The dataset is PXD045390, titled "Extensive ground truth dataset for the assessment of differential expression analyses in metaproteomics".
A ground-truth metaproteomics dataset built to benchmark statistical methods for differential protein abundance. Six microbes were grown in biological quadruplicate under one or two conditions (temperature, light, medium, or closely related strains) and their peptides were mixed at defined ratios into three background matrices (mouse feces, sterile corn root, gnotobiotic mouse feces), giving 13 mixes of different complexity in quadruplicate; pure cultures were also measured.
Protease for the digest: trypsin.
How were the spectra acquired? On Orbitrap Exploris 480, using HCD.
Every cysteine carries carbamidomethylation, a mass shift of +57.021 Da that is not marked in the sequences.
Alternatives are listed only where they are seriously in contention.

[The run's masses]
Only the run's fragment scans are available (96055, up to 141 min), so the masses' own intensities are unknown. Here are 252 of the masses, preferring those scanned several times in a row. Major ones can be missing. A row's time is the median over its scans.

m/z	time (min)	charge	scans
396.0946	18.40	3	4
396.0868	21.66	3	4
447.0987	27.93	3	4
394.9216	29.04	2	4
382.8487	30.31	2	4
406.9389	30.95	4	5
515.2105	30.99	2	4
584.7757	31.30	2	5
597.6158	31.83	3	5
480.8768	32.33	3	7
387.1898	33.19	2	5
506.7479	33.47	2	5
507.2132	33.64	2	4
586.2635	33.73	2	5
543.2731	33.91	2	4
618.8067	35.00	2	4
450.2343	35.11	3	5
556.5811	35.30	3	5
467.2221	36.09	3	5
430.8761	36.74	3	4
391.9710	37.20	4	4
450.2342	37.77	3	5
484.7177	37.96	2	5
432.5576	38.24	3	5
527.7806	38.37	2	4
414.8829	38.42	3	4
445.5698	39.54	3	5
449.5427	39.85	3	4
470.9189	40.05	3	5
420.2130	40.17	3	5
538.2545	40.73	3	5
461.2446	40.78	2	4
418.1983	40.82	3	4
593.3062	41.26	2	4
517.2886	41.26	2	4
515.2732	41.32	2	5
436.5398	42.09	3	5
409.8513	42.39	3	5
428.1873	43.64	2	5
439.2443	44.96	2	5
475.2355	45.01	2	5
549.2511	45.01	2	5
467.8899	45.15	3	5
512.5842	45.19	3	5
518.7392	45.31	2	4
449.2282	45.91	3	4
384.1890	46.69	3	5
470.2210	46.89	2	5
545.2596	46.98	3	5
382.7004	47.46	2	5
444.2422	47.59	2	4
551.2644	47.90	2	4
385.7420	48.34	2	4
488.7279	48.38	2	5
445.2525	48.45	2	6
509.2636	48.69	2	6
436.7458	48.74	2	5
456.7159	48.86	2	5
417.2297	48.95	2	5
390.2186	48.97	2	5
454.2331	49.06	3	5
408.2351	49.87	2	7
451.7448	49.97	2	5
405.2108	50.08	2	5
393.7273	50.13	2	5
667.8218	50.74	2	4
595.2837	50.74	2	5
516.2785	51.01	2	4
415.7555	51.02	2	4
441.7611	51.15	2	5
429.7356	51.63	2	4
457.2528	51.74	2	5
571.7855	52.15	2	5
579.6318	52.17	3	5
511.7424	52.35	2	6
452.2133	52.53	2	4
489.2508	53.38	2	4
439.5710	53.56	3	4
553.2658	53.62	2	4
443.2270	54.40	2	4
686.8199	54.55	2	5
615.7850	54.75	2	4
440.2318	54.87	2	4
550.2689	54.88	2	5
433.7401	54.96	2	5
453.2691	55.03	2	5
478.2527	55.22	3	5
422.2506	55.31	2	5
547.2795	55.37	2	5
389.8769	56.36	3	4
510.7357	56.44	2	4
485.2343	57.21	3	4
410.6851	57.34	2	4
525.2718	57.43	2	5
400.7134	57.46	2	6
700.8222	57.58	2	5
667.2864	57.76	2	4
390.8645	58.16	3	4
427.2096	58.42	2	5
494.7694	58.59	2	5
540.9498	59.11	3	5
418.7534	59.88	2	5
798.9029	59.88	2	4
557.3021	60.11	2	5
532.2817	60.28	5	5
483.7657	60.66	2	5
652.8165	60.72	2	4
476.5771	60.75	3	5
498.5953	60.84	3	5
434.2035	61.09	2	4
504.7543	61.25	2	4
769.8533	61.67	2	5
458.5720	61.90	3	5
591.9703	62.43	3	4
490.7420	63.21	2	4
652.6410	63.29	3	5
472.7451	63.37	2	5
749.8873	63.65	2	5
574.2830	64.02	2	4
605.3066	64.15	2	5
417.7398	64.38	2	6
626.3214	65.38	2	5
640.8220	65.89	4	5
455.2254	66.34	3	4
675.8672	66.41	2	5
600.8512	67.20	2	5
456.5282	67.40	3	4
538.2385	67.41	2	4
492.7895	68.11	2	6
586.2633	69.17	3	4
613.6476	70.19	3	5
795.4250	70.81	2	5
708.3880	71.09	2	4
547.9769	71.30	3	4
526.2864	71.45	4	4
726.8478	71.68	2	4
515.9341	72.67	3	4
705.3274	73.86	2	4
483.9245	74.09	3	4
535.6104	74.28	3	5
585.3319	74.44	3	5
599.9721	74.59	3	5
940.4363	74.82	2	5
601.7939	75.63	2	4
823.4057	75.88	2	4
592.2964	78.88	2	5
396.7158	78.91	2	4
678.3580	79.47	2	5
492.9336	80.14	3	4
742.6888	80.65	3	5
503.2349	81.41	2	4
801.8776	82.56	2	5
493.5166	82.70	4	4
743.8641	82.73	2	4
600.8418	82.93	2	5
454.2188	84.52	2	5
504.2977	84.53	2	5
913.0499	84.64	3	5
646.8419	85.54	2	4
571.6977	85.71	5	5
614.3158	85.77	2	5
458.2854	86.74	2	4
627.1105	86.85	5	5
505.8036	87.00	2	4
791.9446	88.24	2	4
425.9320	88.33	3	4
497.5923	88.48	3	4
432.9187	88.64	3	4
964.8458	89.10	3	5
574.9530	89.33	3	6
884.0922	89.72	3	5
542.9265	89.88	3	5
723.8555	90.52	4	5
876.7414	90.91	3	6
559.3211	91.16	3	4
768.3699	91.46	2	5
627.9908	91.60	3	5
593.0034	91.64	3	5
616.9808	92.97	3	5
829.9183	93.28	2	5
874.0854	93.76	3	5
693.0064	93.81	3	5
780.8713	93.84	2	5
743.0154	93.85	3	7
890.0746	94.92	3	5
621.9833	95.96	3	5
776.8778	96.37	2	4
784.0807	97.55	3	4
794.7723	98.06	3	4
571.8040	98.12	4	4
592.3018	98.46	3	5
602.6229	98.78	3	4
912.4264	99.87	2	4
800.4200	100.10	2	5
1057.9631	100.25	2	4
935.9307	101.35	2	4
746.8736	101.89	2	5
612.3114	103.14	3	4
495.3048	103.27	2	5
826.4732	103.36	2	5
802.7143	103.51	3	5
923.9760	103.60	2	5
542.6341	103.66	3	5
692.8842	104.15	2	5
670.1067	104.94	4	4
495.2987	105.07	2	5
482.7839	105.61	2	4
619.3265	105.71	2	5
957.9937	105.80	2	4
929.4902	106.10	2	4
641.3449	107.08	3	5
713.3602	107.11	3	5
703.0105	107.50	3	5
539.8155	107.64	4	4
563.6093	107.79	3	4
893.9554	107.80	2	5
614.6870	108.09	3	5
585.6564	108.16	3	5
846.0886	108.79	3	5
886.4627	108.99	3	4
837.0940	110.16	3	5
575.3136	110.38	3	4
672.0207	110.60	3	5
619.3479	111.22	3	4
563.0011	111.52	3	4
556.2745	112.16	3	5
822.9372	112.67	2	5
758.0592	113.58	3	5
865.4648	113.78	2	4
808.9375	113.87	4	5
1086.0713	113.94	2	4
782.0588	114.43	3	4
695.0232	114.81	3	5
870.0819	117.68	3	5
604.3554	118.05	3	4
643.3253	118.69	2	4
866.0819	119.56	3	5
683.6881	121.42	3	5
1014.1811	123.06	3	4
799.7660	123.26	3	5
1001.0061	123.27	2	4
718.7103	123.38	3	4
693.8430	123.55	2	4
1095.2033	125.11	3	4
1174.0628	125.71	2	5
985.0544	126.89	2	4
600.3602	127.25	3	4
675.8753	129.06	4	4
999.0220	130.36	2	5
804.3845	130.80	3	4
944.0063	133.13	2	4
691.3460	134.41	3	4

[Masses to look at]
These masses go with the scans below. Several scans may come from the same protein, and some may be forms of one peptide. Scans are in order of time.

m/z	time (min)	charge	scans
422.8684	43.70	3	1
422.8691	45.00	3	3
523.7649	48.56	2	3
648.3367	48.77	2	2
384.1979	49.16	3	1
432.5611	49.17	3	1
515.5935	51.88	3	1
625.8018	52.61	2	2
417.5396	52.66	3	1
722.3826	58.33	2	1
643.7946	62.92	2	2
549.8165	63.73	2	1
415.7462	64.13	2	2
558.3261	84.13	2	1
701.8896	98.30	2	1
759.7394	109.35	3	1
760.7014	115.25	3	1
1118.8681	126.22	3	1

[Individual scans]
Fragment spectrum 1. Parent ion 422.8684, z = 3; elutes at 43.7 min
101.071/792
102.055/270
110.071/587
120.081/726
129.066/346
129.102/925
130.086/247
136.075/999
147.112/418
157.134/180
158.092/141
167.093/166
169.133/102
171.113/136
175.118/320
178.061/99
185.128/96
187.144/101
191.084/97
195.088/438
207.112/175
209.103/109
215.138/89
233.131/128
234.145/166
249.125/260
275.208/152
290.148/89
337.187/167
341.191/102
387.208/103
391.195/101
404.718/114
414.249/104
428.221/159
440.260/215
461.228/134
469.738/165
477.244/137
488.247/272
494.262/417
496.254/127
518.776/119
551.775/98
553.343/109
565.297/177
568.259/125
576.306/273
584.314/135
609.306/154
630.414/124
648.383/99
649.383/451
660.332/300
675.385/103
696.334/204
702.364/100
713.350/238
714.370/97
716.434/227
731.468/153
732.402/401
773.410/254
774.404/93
First choice: GAM[Oxidation]AFAHAPYSK
Match confidence: 99%
From: Cytidine deaminase (cdd, Q1MMW3, Rhizobium johnstonii)
Assigned peaks:
101.071	a2
110.071	imm(H)
120.081	imm(F)
129.066	b2
129.102	y1-H2O
130.086	y1-NH3
136.075	imm(Y)
147.112	y1
234.145	y2
290.148	internal-AFA
494.262	y4
496.254	y9^2
565.297	y5
702.364	y6

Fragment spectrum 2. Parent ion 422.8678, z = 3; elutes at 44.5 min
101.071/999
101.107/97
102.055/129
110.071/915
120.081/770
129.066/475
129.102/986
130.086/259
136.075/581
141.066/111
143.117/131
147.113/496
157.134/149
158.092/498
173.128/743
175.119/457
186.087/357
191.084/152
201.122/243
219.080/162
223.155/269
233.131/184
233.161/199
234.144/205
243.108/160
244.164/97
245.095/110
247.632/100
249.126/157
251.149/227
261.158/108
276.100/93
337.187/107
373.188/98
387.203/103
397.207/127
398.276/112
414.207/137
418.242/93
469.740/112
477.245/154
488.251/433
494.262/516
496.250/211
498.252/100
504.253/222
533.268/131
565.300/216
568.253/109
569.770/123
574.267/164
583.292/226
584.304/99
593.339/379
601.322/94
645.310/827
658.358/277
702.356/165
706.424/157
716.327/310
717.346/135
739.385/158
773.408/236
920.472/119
The same precursor as scan 1. Shared peaks include that scan's b2, y1, y2, y4, y5, y6 and y9^2.
First choice: GAM[Oxidation]AFAHAPYSK
Match confidence: 99%
From: Cytidine deaminase (cdd, Q1MMW3, Rhizobium johnstonii)
Assigned peaks:
101.071	a2
101.107	imm(K)
110.071	imm(H)
120.081	imm(F)
129.066	b2
129.102	y1-H2O
130.086	y1-NH3
136.075	imm(Y)
147.113	y1
234.144	y2
247.632	y4^2
276.100	b3
387.203	y7^2
397.207	y3
494.262	y4
496.250	y9^2
565.300	y5
569.770	y10^2
702.356	y6
773.408	y7
920.472	y8

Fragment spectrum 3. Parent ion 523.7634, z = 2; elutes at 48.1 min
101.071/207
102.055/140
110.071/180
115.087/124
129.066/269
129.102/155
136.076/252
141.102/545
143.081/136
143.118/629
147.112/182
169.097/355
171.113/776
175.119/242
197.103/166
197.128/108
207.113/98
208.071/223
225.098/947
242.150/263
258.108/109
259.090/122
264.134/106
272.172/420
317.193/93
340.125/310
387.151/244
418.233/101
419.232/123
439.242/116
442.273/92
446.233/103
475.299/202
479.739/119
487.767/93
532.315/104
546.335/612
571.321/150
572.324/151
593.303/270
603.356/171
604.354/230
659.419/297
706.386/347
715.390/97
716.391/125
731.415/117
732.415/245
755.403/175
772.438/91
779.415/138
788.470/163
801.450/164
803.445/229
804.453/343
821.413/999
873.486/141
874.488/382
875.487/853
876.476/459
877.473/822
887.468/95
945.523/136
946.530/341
First choice: SHDLFEAAR picked at isotope +1
Match confidence: 90%
From: Cytidine deaminase (cdd, Q1MMW3, Rhizobium johnstonii)
Assigned peaks:
102.055	imm(E)
110.071	imm(H)
175.119	y1
197.103	a2
225.098	b2
317.193	y3
340.125	b3
446.233	y4
479.739	y8^2
593.303	y5
706.386	y6
821.413	y7

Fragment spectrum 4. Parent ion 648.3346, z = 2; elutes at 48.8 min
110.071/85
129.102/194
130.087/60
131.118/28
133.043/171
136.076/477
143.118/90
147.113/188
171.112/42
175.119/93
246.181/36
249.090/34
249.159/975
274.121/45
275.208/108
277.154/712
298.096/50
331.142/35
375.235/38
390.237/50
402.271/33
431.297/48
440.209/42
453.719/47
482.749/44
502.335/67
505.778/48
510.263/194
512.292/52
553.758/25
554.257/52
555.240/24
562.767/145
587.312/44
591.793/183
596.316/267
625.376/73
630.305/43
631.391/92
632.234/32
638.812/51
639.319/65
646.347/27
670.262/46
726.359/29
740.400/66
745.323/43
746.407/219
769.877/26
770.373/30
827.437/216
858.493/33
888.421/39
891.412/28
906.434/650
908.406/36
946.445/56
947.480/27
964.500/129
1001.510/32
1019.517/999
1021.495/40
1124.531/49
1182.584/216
First choice: IYLCDEAGVKK
Match confidence: 99%
From: Cytidine deaminase (cdd, Q1MMW3, Rhizobium johnstonii)
Assigned peaks:
129.102	y1-H2O
130.087	y1-NH3
133.043	imm(C(cam))
136.076	imm(Y)
147.113	y1
249.159	a2
274.121	internal-LC
275.208	y2
277.154	b2
390.237	b3
431.297	y4
453.719	y8^2
502.335	y5
510.263	y9^2
591.793	y10^2
746.407	y7
888.421	y8-H2O
906.434	y8
1001.510	y9-H2O
1019.517	y9
1182.584	y10

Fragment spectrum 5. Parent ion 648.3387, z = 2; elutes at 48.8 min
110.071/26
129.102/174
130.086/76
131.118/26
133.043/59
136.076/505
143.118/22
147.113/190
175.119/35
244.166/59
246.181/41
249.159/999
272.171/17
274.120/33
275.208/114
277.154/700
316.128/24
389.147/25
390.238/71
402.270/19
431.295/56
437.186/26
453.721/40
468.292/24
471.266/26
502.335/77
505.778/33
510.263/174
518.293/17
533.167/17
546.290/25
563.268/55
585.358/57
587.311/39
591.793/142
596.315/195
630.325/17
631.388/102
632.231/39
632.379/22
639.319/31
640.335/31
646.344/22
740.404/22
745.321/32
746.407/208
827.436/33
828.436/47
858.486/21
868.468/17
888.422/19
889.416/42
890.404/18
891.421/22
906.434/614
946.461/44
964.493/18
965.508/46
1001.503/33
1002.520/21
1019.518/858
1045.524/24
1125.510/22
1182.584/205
The same precursor as scan 4 and at about the same time. The peaks in common include that scan's y5, y7, y8, y8^2, y9, y9^2, y10 and y10^2.
First choice: IYLCDEAGVKK
Match confidence: 99%
From: Cytidine deaminase (cdd, Q1MMW3, Rhizobium johnstonii)
Assigned peaks:
129.102	y1-H2O
130.086	y1-NH3
133.043	imm(C(cam))
136.076	imm(Y)
147.113	y1
249.159	a2
274.120	internal-LC
275.208	y2
277.154	b2
389.147	internal-LCD
390.238	b3
431.295	y4
437.186	internal-YLC
453.721	y8^2
502.335	y5
510.263	y9^2
591.793	y10^2
746.407	y7
888.422	y8-H2O
889.416	y8-NH3
906.434	y8
1001.503	y9-H2O
1019.518	y9
1182.584	y10

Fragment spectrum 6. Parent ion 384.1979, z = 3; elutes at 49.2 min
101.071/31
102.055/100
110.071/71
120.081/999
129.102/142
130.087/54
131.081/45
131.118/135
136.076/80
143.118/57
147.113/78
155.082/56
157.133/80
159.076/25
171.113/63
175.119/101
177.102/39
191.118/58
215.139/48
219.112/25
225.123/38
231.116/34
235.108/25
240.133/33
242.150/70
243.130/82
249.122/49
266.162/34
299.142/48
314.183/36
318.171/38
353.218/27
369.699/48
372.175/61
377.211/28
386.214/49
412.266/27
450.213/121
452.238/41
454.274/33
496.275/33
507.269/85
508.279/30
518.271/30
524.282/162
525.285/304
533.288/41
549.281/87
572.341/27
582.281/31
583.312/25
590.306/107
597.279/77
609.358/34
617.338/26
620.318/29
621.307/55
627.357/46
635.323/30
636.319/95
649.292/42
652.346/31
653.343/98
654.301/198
First choice: none found

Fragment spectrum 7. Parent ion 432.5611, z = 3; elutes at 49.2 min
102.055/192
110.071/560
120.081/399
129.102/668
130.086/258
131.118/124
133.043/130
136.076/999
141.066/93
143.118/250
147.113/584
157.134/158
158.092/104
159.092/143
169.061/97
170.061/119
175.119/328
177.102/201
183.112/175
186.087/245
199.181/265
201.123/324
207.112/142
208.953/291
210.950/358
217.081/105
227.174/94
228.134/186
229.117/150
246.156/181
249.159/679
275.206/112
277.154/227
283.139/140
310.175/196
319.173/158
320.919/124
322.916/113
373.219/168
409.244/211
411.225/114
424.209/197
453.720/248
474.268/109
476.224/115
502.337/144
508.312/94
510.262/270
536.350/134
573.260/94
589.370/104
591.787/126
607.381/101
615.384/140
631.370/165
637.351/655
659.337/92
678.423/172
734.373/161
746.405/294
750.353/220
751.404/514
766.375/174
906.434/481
Same neutral mass as scan 5, at another charge and at about the same time. Recurring here: that scan's y1, y2, y5, y7, y8, y8^2, y9^2 and y10^2.
First choice: IYLCDEAGVKK
Match confidence: 99%
From: Cytidine deaminase (cdd, Q1MMW3, Rhizobium johnstonii)
Assigned peaks:
102.055	imm(E)
129.102	y1-H2O
130.086	y1-NH3
133.043	imm(C(cam))
136.076	imm(Y)
147.113	y1
228.134	internal-AGV
249.159	a2
275.206	y2
277.154	b2
453.720	y8^2
502.337	y5
510.262	y9^2
591.787	y10^2
631.370	y6
746.405	y7
906.434	y8

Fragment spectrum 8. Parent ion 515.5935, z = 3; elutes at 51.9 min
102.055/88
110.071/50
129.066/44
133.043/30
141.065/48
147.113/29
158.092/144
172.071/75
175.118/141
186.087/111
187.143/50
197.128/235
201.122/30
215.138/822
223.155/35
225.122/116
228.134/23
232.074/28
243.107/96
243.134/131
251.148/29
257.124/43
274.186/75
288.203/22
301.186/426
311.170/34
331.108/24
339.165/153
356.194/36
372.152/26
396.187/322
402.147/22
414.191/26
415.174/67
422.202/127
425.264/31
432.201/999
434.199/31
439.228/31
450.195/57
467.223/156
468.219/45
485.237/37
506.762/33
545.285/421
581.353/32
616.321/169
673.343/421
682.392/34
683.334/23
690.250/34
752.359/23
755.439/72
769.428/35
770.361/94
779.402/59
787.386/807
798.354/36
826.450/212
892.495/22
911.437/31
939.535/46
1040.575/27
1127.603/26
First choice: NAACSTIGSTGVHLR picked at isotope +1
Match confidence: 90%
From: Erythritol kinase (eryA, Q1M4Q5, Rhizobium johnstonii)
Assigned peaks:
110.071	imm(H)
133.043	imm(C(cam))
158.092	a2
175.118	y1
186.087	b2
257.124	b3
288.203	y2
425.264	y3
581.353	y5
682.392	y6
769.428	y7
826.450	y8
939.535	y9
1040.575	y10
1127.603	y11

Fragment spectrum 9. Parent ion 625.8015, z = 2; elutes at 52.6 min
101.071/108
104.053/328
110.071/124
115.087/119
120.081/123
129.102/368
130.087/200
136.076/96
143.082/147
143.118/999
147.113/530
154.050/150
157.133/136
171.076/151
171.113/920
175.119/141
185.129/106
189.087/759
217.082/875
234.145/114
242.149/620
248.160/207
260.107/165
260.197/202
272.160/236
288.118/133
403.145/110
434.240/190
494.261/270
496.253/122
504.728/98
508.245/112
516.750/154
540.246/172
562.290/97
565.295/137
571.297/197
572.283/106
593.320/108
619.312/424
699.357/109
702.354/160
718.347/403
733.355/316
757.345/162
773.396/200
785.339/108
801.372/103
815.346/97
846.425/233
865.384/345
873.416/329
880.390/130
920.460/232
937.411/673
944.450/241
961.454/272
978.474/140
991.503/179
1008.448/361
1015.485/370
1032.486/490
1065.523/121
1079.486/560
Against scan 2, the neutral mass is about 15.99 Da lighter. The peaks in common include that scan's y1, y2, y4, y5, y6, y7, y8 and y9^2. Shifted by that mass: that scan's b3 to 260.107.
First choice: GAMAFAHAPYSK
Match confidence: 99%
From: Cytidine deaminase (cdd, Q1MMW3, Rhizobium johnstonii)
Assigned peaks:
101.071	a2
104.053	imm(M)
110.071	imm(H)
120.081	imm(F)
129.102	y1-H2O
130.087	y1-NH3
136.076	imm(Y)
147.113	y1
234.145	y2
260.107	b3
494.261	y4
496.253	y9^2
565.295	y5
702.354	y6
757.345	b8
773.396	y7
920.460	y8
991.503	y9
Likely interfering peptide: SEADFQHWTK, 2+, precursor 624.78. Ions: b2 217.082, y2 248.160, b3 288.118, b4 403.145, y3 434.240, y4 571.297, y5 699.357, y6 846.425, y7 961.454, y8 1032.486

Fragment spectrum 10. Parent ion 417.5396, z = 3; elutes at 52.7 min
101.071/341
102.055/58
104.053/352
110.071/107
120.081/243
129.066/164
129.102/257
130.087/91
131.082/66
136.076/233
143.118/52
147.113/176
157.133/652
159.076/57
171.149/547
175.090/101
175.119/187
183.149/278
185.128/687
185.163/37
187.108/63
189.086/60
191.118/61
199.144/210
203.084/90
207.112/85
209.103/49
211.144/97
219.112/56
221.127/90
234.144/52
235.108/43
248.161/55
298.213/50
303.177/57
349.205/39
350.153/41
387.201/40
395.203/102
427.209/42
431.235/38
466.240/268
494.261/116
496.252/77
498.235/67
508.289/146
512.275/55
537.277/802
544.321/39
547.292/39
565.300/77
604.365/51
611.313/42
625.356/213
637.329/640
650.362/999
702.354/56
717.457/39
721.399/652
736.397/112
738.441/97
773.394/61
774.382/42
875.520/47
The same neutral mass as scan 9, at another charge and at about the same time. Shared peaks include that scan's y1, y2, y4, y5, y6, y7 and y9^2.
First choice: GAMAFAHAPYSK
Match confidence: 99%
From: Cytidine deaminase (cdd, Q1MMW3, Rhizobium johnstonii)
Assigned peaks:
101.071	a2
104.053	imm(M)
110.071	imm(H)
120.081	imm(F)
129.066	b2
129.102	y1-H2O
130.087	y1-NH3
136.076	imm(Y)
147.113	y1
234.144	y2
350.153	internal-MAF
387.201	y7^2
427.209	internal-AFAH
494.261	y4
496.252	y9^2
547.292	y5-H2O
565.300	y5
702.354	y6
773.394	y7

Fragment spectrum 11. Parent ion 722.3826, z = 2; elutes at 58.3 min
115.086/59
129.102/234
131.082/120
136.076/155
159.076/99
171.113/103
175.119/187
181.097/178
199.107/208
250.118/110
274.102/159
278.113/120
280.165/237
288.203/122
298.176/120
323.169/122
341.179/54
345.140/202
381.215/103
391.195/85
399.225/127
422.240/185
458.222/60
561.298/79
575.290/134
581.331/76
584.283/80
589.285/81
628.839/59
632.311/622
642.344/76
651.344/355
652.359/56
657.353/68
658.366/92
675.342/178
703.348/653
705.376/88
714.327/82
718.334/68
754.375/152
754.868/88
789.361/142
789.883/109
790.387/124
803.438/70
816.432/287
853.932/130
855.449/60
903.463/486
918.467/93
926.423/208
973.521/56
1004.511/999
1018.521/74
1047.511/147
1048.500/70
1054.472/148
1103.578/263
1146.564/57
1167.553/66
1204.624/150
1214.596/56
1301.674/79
First choice: AAPTVTSLAGGTQNR
Match confidence: 99%
From: Erythritol kinase (eryA, Q1M4Q5, Rhizobium johnstonii)
Assigned peaks:
115.086	a2
171.113	internal-PT-CO
175.119	y1
181.097	internal-PT-H2O
199.107	internal-PT
280.165	internal-PTV-H2O
298.176	internal-PTV
323.169	b4-H2O
341.179	b4
399.225	internal-PTVT
422.240	b5-H2O
575.290	y5
632.311	y6
642.344	y13-H2O^2
651.344	y13^2
703.348	y7
816.432	y8
903.463	y9
1004.511	y10
1103.578	y11
1204.624	y12
1301.674	y13
Likely interfering peptide: SADALKAPTYVEDKNSGELR, 3+, precursor 722.03. Ions: b2 159.076, b3 274.102, y2 288.203, b4 345.140, b5 458.222, y5 561.298, b7 657.353, y6 675.342, y7 803.438, y8 918.467, b10 1018.521, y9 1047.511

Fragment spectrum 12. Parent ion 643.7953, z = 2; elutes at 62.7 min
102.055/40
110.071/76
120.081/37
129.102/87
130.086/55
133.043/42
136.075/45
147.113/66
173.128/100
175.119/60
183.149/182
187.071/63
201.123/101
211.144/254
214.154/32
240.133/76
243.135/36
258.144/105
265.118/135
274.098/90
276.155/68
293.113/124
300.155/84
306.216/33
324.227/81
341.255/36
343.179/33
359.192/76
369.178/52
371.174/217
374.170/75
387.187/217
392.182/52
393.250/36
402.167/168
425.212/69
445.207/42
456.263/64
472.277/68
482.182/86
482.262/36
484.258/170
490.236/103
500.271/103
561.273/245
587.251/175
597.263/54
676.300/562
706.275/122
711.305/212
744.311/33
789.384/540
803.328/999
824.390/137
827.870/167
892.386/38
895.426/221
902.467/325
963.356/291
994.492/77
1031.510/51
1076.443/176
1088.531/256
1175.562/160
First choice: LPLCPPCGGCR
Match confidence: 99%
From: Cytidine deaminase (cdd, Q1MMW3, Rhizobium johnstonii)
Assigned peaks:
133.043	imm(C(cam))
175.119	y1
183.149	a2
211.144	b2
306.216	b3-H2O
324.227	b3
371.174	internal-PLC
402.167	y7^2
456.263	a4
482.182	y8^2
484.258	b4
587.251	y10^2
706.275	y6
803.328	y7
963.356	y8
1076.443	y9
Likely interfering peptide: EYVAINGDYRS, 2+, precursor 643.80. Ions: b2 293.113, b3 392.182, y3 425.212, y5 597.263, y6 711.305, y7 824.390, y8 895.426, y9 994.492

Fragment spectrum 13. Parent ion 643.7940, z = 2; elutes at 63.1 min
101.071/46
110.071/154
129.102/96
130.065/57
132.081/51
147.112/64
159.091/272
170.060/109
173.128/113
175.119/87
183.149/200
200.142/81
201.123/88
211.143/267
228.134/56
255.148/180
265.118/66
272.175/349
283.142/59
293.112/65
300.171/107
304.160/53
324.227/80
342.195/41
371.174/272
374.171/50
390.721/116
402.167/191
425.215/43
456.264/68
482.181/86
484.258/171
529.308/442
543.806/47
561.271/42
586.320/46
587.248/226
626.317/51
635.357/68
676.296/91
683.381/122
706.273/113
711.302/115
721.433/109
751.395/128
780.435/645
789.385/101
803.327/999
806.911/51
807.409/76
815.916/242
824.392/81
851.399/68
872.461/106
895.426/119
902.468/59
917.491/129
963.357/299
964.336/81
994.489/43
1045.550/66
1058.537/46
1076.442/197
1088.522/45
The same precursor as scan 12 and at about the same time. Recurring here: scan 12's y1, y6, y7, y7^2, y8, y8^2, y9 and y10^2.
First choice: LPLCPPCGGCR
Match confidence: 99%
From: Cytidine deaminase (cdd, Q1MMW3, Rhizobium johnstonii)
Assigned peaks:
175.119	y1
183.149	a2
211.143	b2
324.227	b3
371.174	internal-PLC
402.167	y7^2
456.264	a4
482.181	y8^2
484.258	b4
587.248	y10^2
706.273	y6
803.327	y7
963.357	y8
1076.442	y9
Likely interfering peptide: EYVAINGDYRS, 2+, precursor 643.80. Ions: b2 293.112, y3 425.215, y6 711.302, y7 824.392, y8 895.426, y9 994.489

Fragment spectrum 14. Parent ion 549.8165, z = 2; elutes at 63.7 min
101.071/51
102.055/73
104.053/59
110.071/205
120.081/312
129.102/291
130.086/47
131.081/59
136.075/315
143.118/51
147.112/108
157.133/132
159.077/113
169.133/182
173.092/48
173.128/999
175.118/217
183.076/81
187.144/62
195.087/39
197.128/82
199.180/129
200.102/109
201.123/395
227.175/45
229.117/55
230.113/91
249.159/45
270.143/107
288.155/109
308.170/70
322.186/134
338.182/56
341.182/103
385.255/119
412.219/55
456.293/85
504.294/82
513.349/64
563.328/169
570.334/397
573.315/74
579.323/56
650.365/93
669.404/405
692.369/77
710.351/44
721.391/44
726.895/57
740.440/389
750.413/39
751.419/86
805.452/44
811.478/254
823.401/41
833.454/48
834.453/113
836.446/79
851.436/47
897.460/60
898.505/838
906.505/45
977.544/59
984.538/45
First choice: SLSAAVNAPIR
Match confidence: 99%
From: Erythritol kinase (eryA, Q1M4Q5, Rhizobium johnstonii)
Assigned peaks:
131.081	internal-SA-CO
159.077	internal-SA
173.128	a2
175.118	y1
201.123	b2
230.113	internal-SAA
270.143	b3-H2O
288.155	b3
341.182	b4-H2O
385.255	y3
412.219	b5-H2O
456.293	y4
570.334	y5
669.404	y6
740.440	y7
811.478	y8
898.505	y9
906.505	b10-H2O

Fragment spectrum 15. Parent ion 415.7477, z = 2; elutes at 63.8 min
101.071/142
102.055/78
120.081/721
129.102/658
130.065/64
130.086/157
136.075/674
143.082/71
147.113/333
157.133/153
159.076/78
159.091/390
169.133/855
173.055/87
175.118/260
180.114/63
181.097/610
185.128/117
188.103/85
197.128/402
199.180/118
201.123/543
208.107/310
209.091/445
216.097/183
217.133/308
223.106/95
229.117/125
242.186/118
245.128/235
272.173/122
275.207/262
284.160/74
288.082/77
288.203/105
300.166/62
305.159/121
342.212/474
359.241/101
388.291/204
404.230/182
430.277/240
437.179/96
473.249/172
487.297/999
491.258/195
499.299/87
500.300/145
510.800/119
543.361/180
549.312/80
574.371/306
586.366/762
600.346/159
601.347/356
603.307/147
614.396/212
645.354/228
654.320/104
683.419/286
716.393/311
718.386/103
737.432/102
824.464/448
First choice: FPVGAAIR
Match confidence: 99%
From: Cytidine deaminase (cdd, Q1MMW3, Rhizobium johnstonii)
Assigned peaks:
120.081	imm(F)
175.118	y1
217.133	a2
245.128	b2
288.203	y2
342.212	y7^2
359.241	y3
430.277	y4
487.297	y5
586.366	y6
683.419	y7
Likely interfering peptide: QPPVSYWLKK, 3+, precursor 415.90. Ions: y1 147.113, y2 275.207, y3 388.291, y4 574.371, y5 737.432, y6 824.464

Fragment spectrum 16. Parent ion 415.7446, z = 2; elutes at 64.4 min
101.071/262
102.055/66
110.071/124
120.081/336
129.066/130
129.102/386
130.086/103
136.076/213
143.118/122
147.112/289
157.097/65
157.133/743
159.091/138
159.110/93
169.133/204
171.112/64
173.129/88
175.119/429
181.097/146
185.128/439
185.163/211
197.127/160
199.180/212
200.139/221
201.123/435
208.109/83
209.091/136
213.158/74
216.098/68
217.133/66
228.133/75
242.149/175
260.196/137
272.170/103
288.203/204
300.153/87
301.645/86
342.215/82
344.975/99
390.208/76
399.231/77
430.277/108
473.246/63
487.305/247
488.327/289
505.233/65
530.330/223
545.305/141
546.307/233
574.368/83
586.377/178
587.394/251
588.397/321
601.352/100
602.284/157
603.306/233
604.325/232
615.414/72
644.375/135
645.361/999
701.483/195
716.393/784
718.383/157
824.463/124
Same precursor as scan 15. Recurring here: scan 15's y1, y2, y4, y5, y6 and y7^2.
First choice: FPVGAAIR
Match confidence: 90%
From: Cytidine deaminase (cdd, Q1MMW3, Rhizobium johnstonii)
Assigned peaks:
120.081	imm(F)
175.119	y1
217.133	a2
288.203	y2
342.215	y7^2
430.277	y4
487.305	y5
586.377	y6

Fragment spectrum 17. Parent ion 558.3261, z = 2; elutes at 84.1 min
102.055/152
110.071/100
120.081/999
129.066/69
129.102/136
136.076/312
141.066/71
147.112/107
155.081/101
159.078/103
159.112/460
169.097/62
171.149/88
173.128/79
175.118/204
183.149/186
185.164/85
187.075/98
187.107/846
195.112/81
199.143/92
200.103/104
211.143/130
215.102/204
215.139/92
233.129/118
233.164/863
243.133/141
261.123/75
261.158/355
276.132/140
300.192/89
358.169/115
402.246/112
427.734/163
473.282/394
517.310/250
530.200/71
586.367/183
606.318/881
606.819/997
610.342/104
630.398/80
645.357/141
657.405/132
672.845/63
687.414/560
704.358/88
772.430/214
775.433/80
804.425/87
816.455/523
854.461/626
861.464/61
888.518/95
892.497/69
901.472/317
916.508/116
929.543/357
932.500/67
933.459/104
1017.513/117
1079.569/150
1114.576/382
First choice: SVIEGLGLATR
Match confidence: 99%
From: Erythritol kinase (eryA, Q1M4Q5, Rhizobium johnstonii)
Assigned peaks:
102.055	imm(E)
159.112	a2
169.097	b2-H2O
175.118	y1
187.107	b2
300.192	b3
517.310	y5
630.398	y6
687.414	y7
816.455	y8
929.543	y9

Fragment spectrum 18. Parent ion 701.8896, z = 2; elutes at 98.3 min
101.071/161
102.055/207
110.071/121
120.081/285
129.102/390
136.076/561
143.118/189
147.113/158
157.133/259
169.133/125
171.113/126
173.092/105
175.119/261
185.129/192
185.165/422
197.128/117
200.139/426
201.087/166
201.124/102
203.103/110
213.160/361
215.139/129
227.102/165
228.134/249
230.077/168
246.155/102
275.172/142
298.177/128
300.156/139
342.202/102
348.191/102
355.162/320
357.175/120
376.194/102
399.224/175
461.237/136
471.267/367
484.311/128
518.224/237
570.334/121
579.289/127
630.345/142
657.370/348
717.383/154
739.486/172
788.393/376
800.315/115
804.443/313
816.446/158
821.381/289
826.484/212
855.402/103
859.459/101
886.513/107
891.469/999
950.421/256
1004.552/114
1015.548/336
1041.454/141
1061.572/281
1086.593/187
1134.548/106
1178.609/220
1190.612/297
First choice: VLEGISFSVPAGAR
Match confidence: 99%
From: ATP-binding component of ABC transporter (RL3910, Q1MCD1, Rhizobium johnstonii)
Assigned peaks:
102.055	imm(E)
120.081	imm(F)
175.119	y1
185.165	a2
213.160	b2
246.155	y2
300.156	internal-LEG
342.202	b3
348.191	internal-ISF
399.224	b4
471.267	y5
570.334	y6
657.370	y7
804.443	y8
891.469	y9
1004.552	y10
1061.572	y11
1190.612	y12

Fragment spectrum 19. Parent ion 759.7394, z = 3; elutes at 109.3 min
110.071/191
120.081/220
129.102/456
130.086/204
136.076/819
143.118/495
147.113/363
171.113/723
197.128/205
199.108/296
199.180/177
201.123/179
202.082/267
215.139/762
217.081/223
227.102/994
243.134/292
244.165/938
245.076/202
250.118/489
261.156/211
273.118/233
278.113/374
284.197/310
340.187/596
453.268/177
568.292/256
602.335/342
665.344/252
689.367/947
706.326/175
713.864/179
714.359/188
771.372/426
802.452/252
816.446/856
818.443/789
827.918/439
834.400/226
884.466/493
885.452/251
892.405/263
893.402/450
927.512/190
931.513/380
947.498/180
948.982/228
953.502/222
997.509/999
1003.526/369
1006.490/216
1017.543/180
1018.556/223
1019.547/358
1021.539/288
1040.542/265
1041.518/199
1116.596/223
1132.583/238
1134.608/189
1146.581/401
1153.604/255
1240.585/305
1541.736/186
First choice: GLLPEIIDGSEISHPLTSEAAK
Match confidence: 99%
From: Erythritol kinase (eryA, Q1M4Q5, Rhizobium johnstonii)
Assigned peaks:
110.071	imm(H)
129.102	y1-H2O
130.086	y1-NH3
143.118	a2
147.113	y1
171.113	b2
201.123	y2-NH3
284.197	b3
340.187	internal-LPE
453.268	internal-LLPE
665.344	y19^3
713.864	y14^2
714.359	y14^2 isotope
771.372	y15^2
816.446	y8
827.918	y16^2
884.466	y17^2
948.982	y18^2
953.502	y9
997.509	y19^2
1040.542	y10
1541.736	y15
Likely interfering peptide: ELSVAEAHALIADGTISGGMIPK, 3+, precursor 760.74. Ions: b2 243.134, y2 244.165, y6 602.335, y7 689.367, y8 802.452, y12 1146.581

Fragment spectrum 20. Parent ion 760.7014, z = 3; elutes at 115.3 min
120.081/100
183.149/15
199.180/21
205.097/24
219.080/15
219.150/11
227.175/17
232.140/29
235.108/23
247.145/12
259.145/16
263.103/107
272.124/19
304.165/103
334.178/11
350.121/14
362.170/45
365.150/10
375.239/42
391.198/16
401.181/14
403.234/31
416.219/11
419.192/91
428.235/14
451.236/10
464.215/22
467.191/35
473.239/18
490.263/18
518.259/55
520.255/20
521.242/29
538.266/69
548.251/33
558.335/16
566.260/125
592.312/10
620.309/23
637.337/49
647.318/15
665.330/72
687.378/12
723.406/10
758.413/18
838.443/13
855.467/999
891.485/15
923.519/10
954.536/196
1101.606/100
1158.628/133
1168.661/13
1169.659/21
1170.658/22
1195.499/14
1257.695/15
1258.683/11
First choice: no confident match
Several fragments fit a peptide of similar m/z: FDVGFVPAENLVGR, 2+, precursor 760.40. Ions: y2 232.140, b2 263.103, b3 362.170, b4 419.192, y5 558.335, b5 566.260, b6 665.330, y6 687.378, y7 758.413, y8 855.467, y9 954.536, y10 1101.606, y11 1158.628, y12 1257.695

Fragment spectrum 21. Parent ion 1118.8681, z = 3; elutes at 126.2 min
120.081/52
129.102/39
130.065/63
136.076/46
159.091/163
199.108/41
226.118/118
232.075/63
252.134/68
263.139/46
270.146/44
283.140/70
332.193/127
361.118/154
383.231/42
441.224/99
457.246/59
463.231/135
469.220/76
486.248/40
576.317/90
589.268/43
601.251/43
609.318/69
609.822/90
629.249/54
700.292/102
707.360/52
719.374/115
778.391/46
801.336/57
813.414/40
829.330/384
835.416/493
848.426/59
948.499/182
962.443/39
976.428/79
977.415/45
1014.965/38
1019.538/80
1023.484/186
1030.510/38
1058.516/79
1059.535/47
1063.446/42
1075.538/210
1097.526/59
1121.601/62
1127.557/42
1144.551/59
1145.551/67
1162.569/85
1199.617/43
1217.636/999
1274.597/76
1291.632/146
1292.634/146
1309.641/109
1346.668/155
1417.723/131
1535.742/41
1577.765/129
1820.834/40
First choice: VYTGANIENLSFPQGWCAEPTAIGAMIMGGAK
Match confidence: 99%
From: Cytidine deaminase (cdd, Q1MMW3, Rhizobium johnstonii)
Assigned peaks:
120.081	imm(F)
129.102	y1-H2O
136.076	imm(Y)
159.091	imm(W)
199.108	internal-PT
226.118	internal-PQ
232.075	internal-CA
252.134	internal-PTA-H2O
263.139	b2
270.146	internal-PTA
283.140	internal-PQG
332.193	y4
361.118	internal-CAE
383.231	internal-PTAI
463.231	y5
469.220	internal-PQGW
576.317	y6
589.268	b6-NH3
609.318	y13^2
609.822	y13^2 isotope
629.249	internal-PQGWC
700.292	internal-PQGWCA
707.360	y7
719.374	b7
778.391	y8
835.416	y9
848.426	b8
948.499	y10
962.443	b9
1014.965	y20-NH3^2
1019.538	y11
1023.484	y20^2
1058.516	b10-NH3
1075.538	b10
1144.551	b11-H2O
1145.551	b11-NH3
1162.569	b11
1199.617	y13-H2O
1217.636	y13
1291.632	b12-H2O
1292.634	b12-NH3
1309.641	b12
1346.668	y14
1417.723	y15
1577.765	y16
1820.834	y18

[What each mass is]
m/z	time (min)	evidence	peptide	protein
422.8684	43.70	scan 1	GAM[Oxidation]AFAHAPYSK	cdd
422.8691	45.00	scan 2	GAM[Oxidation]AFAHAPYSK	cdd
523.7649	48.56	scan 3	SHDLFEAAR picked at isotope +1	cdd
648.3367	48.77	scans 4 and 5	IYLCDEAGVKK	cdd
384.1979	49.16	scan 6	unknown	-
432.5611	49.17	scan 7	IYLCDEAGVKK	cdd
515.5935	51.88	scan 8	NAACSTIGSTGVHLR picked at isotope +1	eryA
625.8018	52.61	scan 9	GAMAFAHAPYSK	cdd
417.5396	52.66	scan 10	GAMAFAHAPYSK	cdd
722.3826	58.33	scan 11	AAPTVTSLAGGTQNR	eryA
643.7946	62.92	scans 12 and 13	LPLCPPCGGCR	cdd
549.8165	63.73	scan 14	SLSAAVNAPIR	eryA
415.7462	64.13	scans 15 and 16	FPVGAAIR	cdd
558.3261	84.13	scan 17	SVIEGLGLATR	eryA
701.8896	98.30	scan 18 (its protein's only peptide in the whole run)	VLEGISFSVPAGAR	ATP-binding component of ABC transporter (Q1MCD1) (rests on one peptide)
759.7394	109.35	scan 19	GLLPEIIDGSEISHPLTSEAAK	eryA
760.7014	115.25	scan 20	unknown	-
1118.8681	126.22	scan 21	VYTGANIENLSFPQGWCAEPTAIGAMIMGGAK	cdd

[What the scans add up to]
- Scans 1, 2, 3, 4, 5, 7, 9, 10, 12, 13, 15, 16 and 21: 6 peptides of Cytidine deaminase (cdd, Q1MMW3, Rhizobium johnstonii). These scans cover residues 2-30, 36-67, 79-89 and 102-112 of its 129 residues.
- Scans 8, 11, 14, 17 and 19: 5 peptides of Erythritol kinase (eryA, Q1M4Q5, Rhizobium johnstonii). These scans cover residues 118-132, 217-238, 270-284, 401-411 and 439-449 of its 533 residues.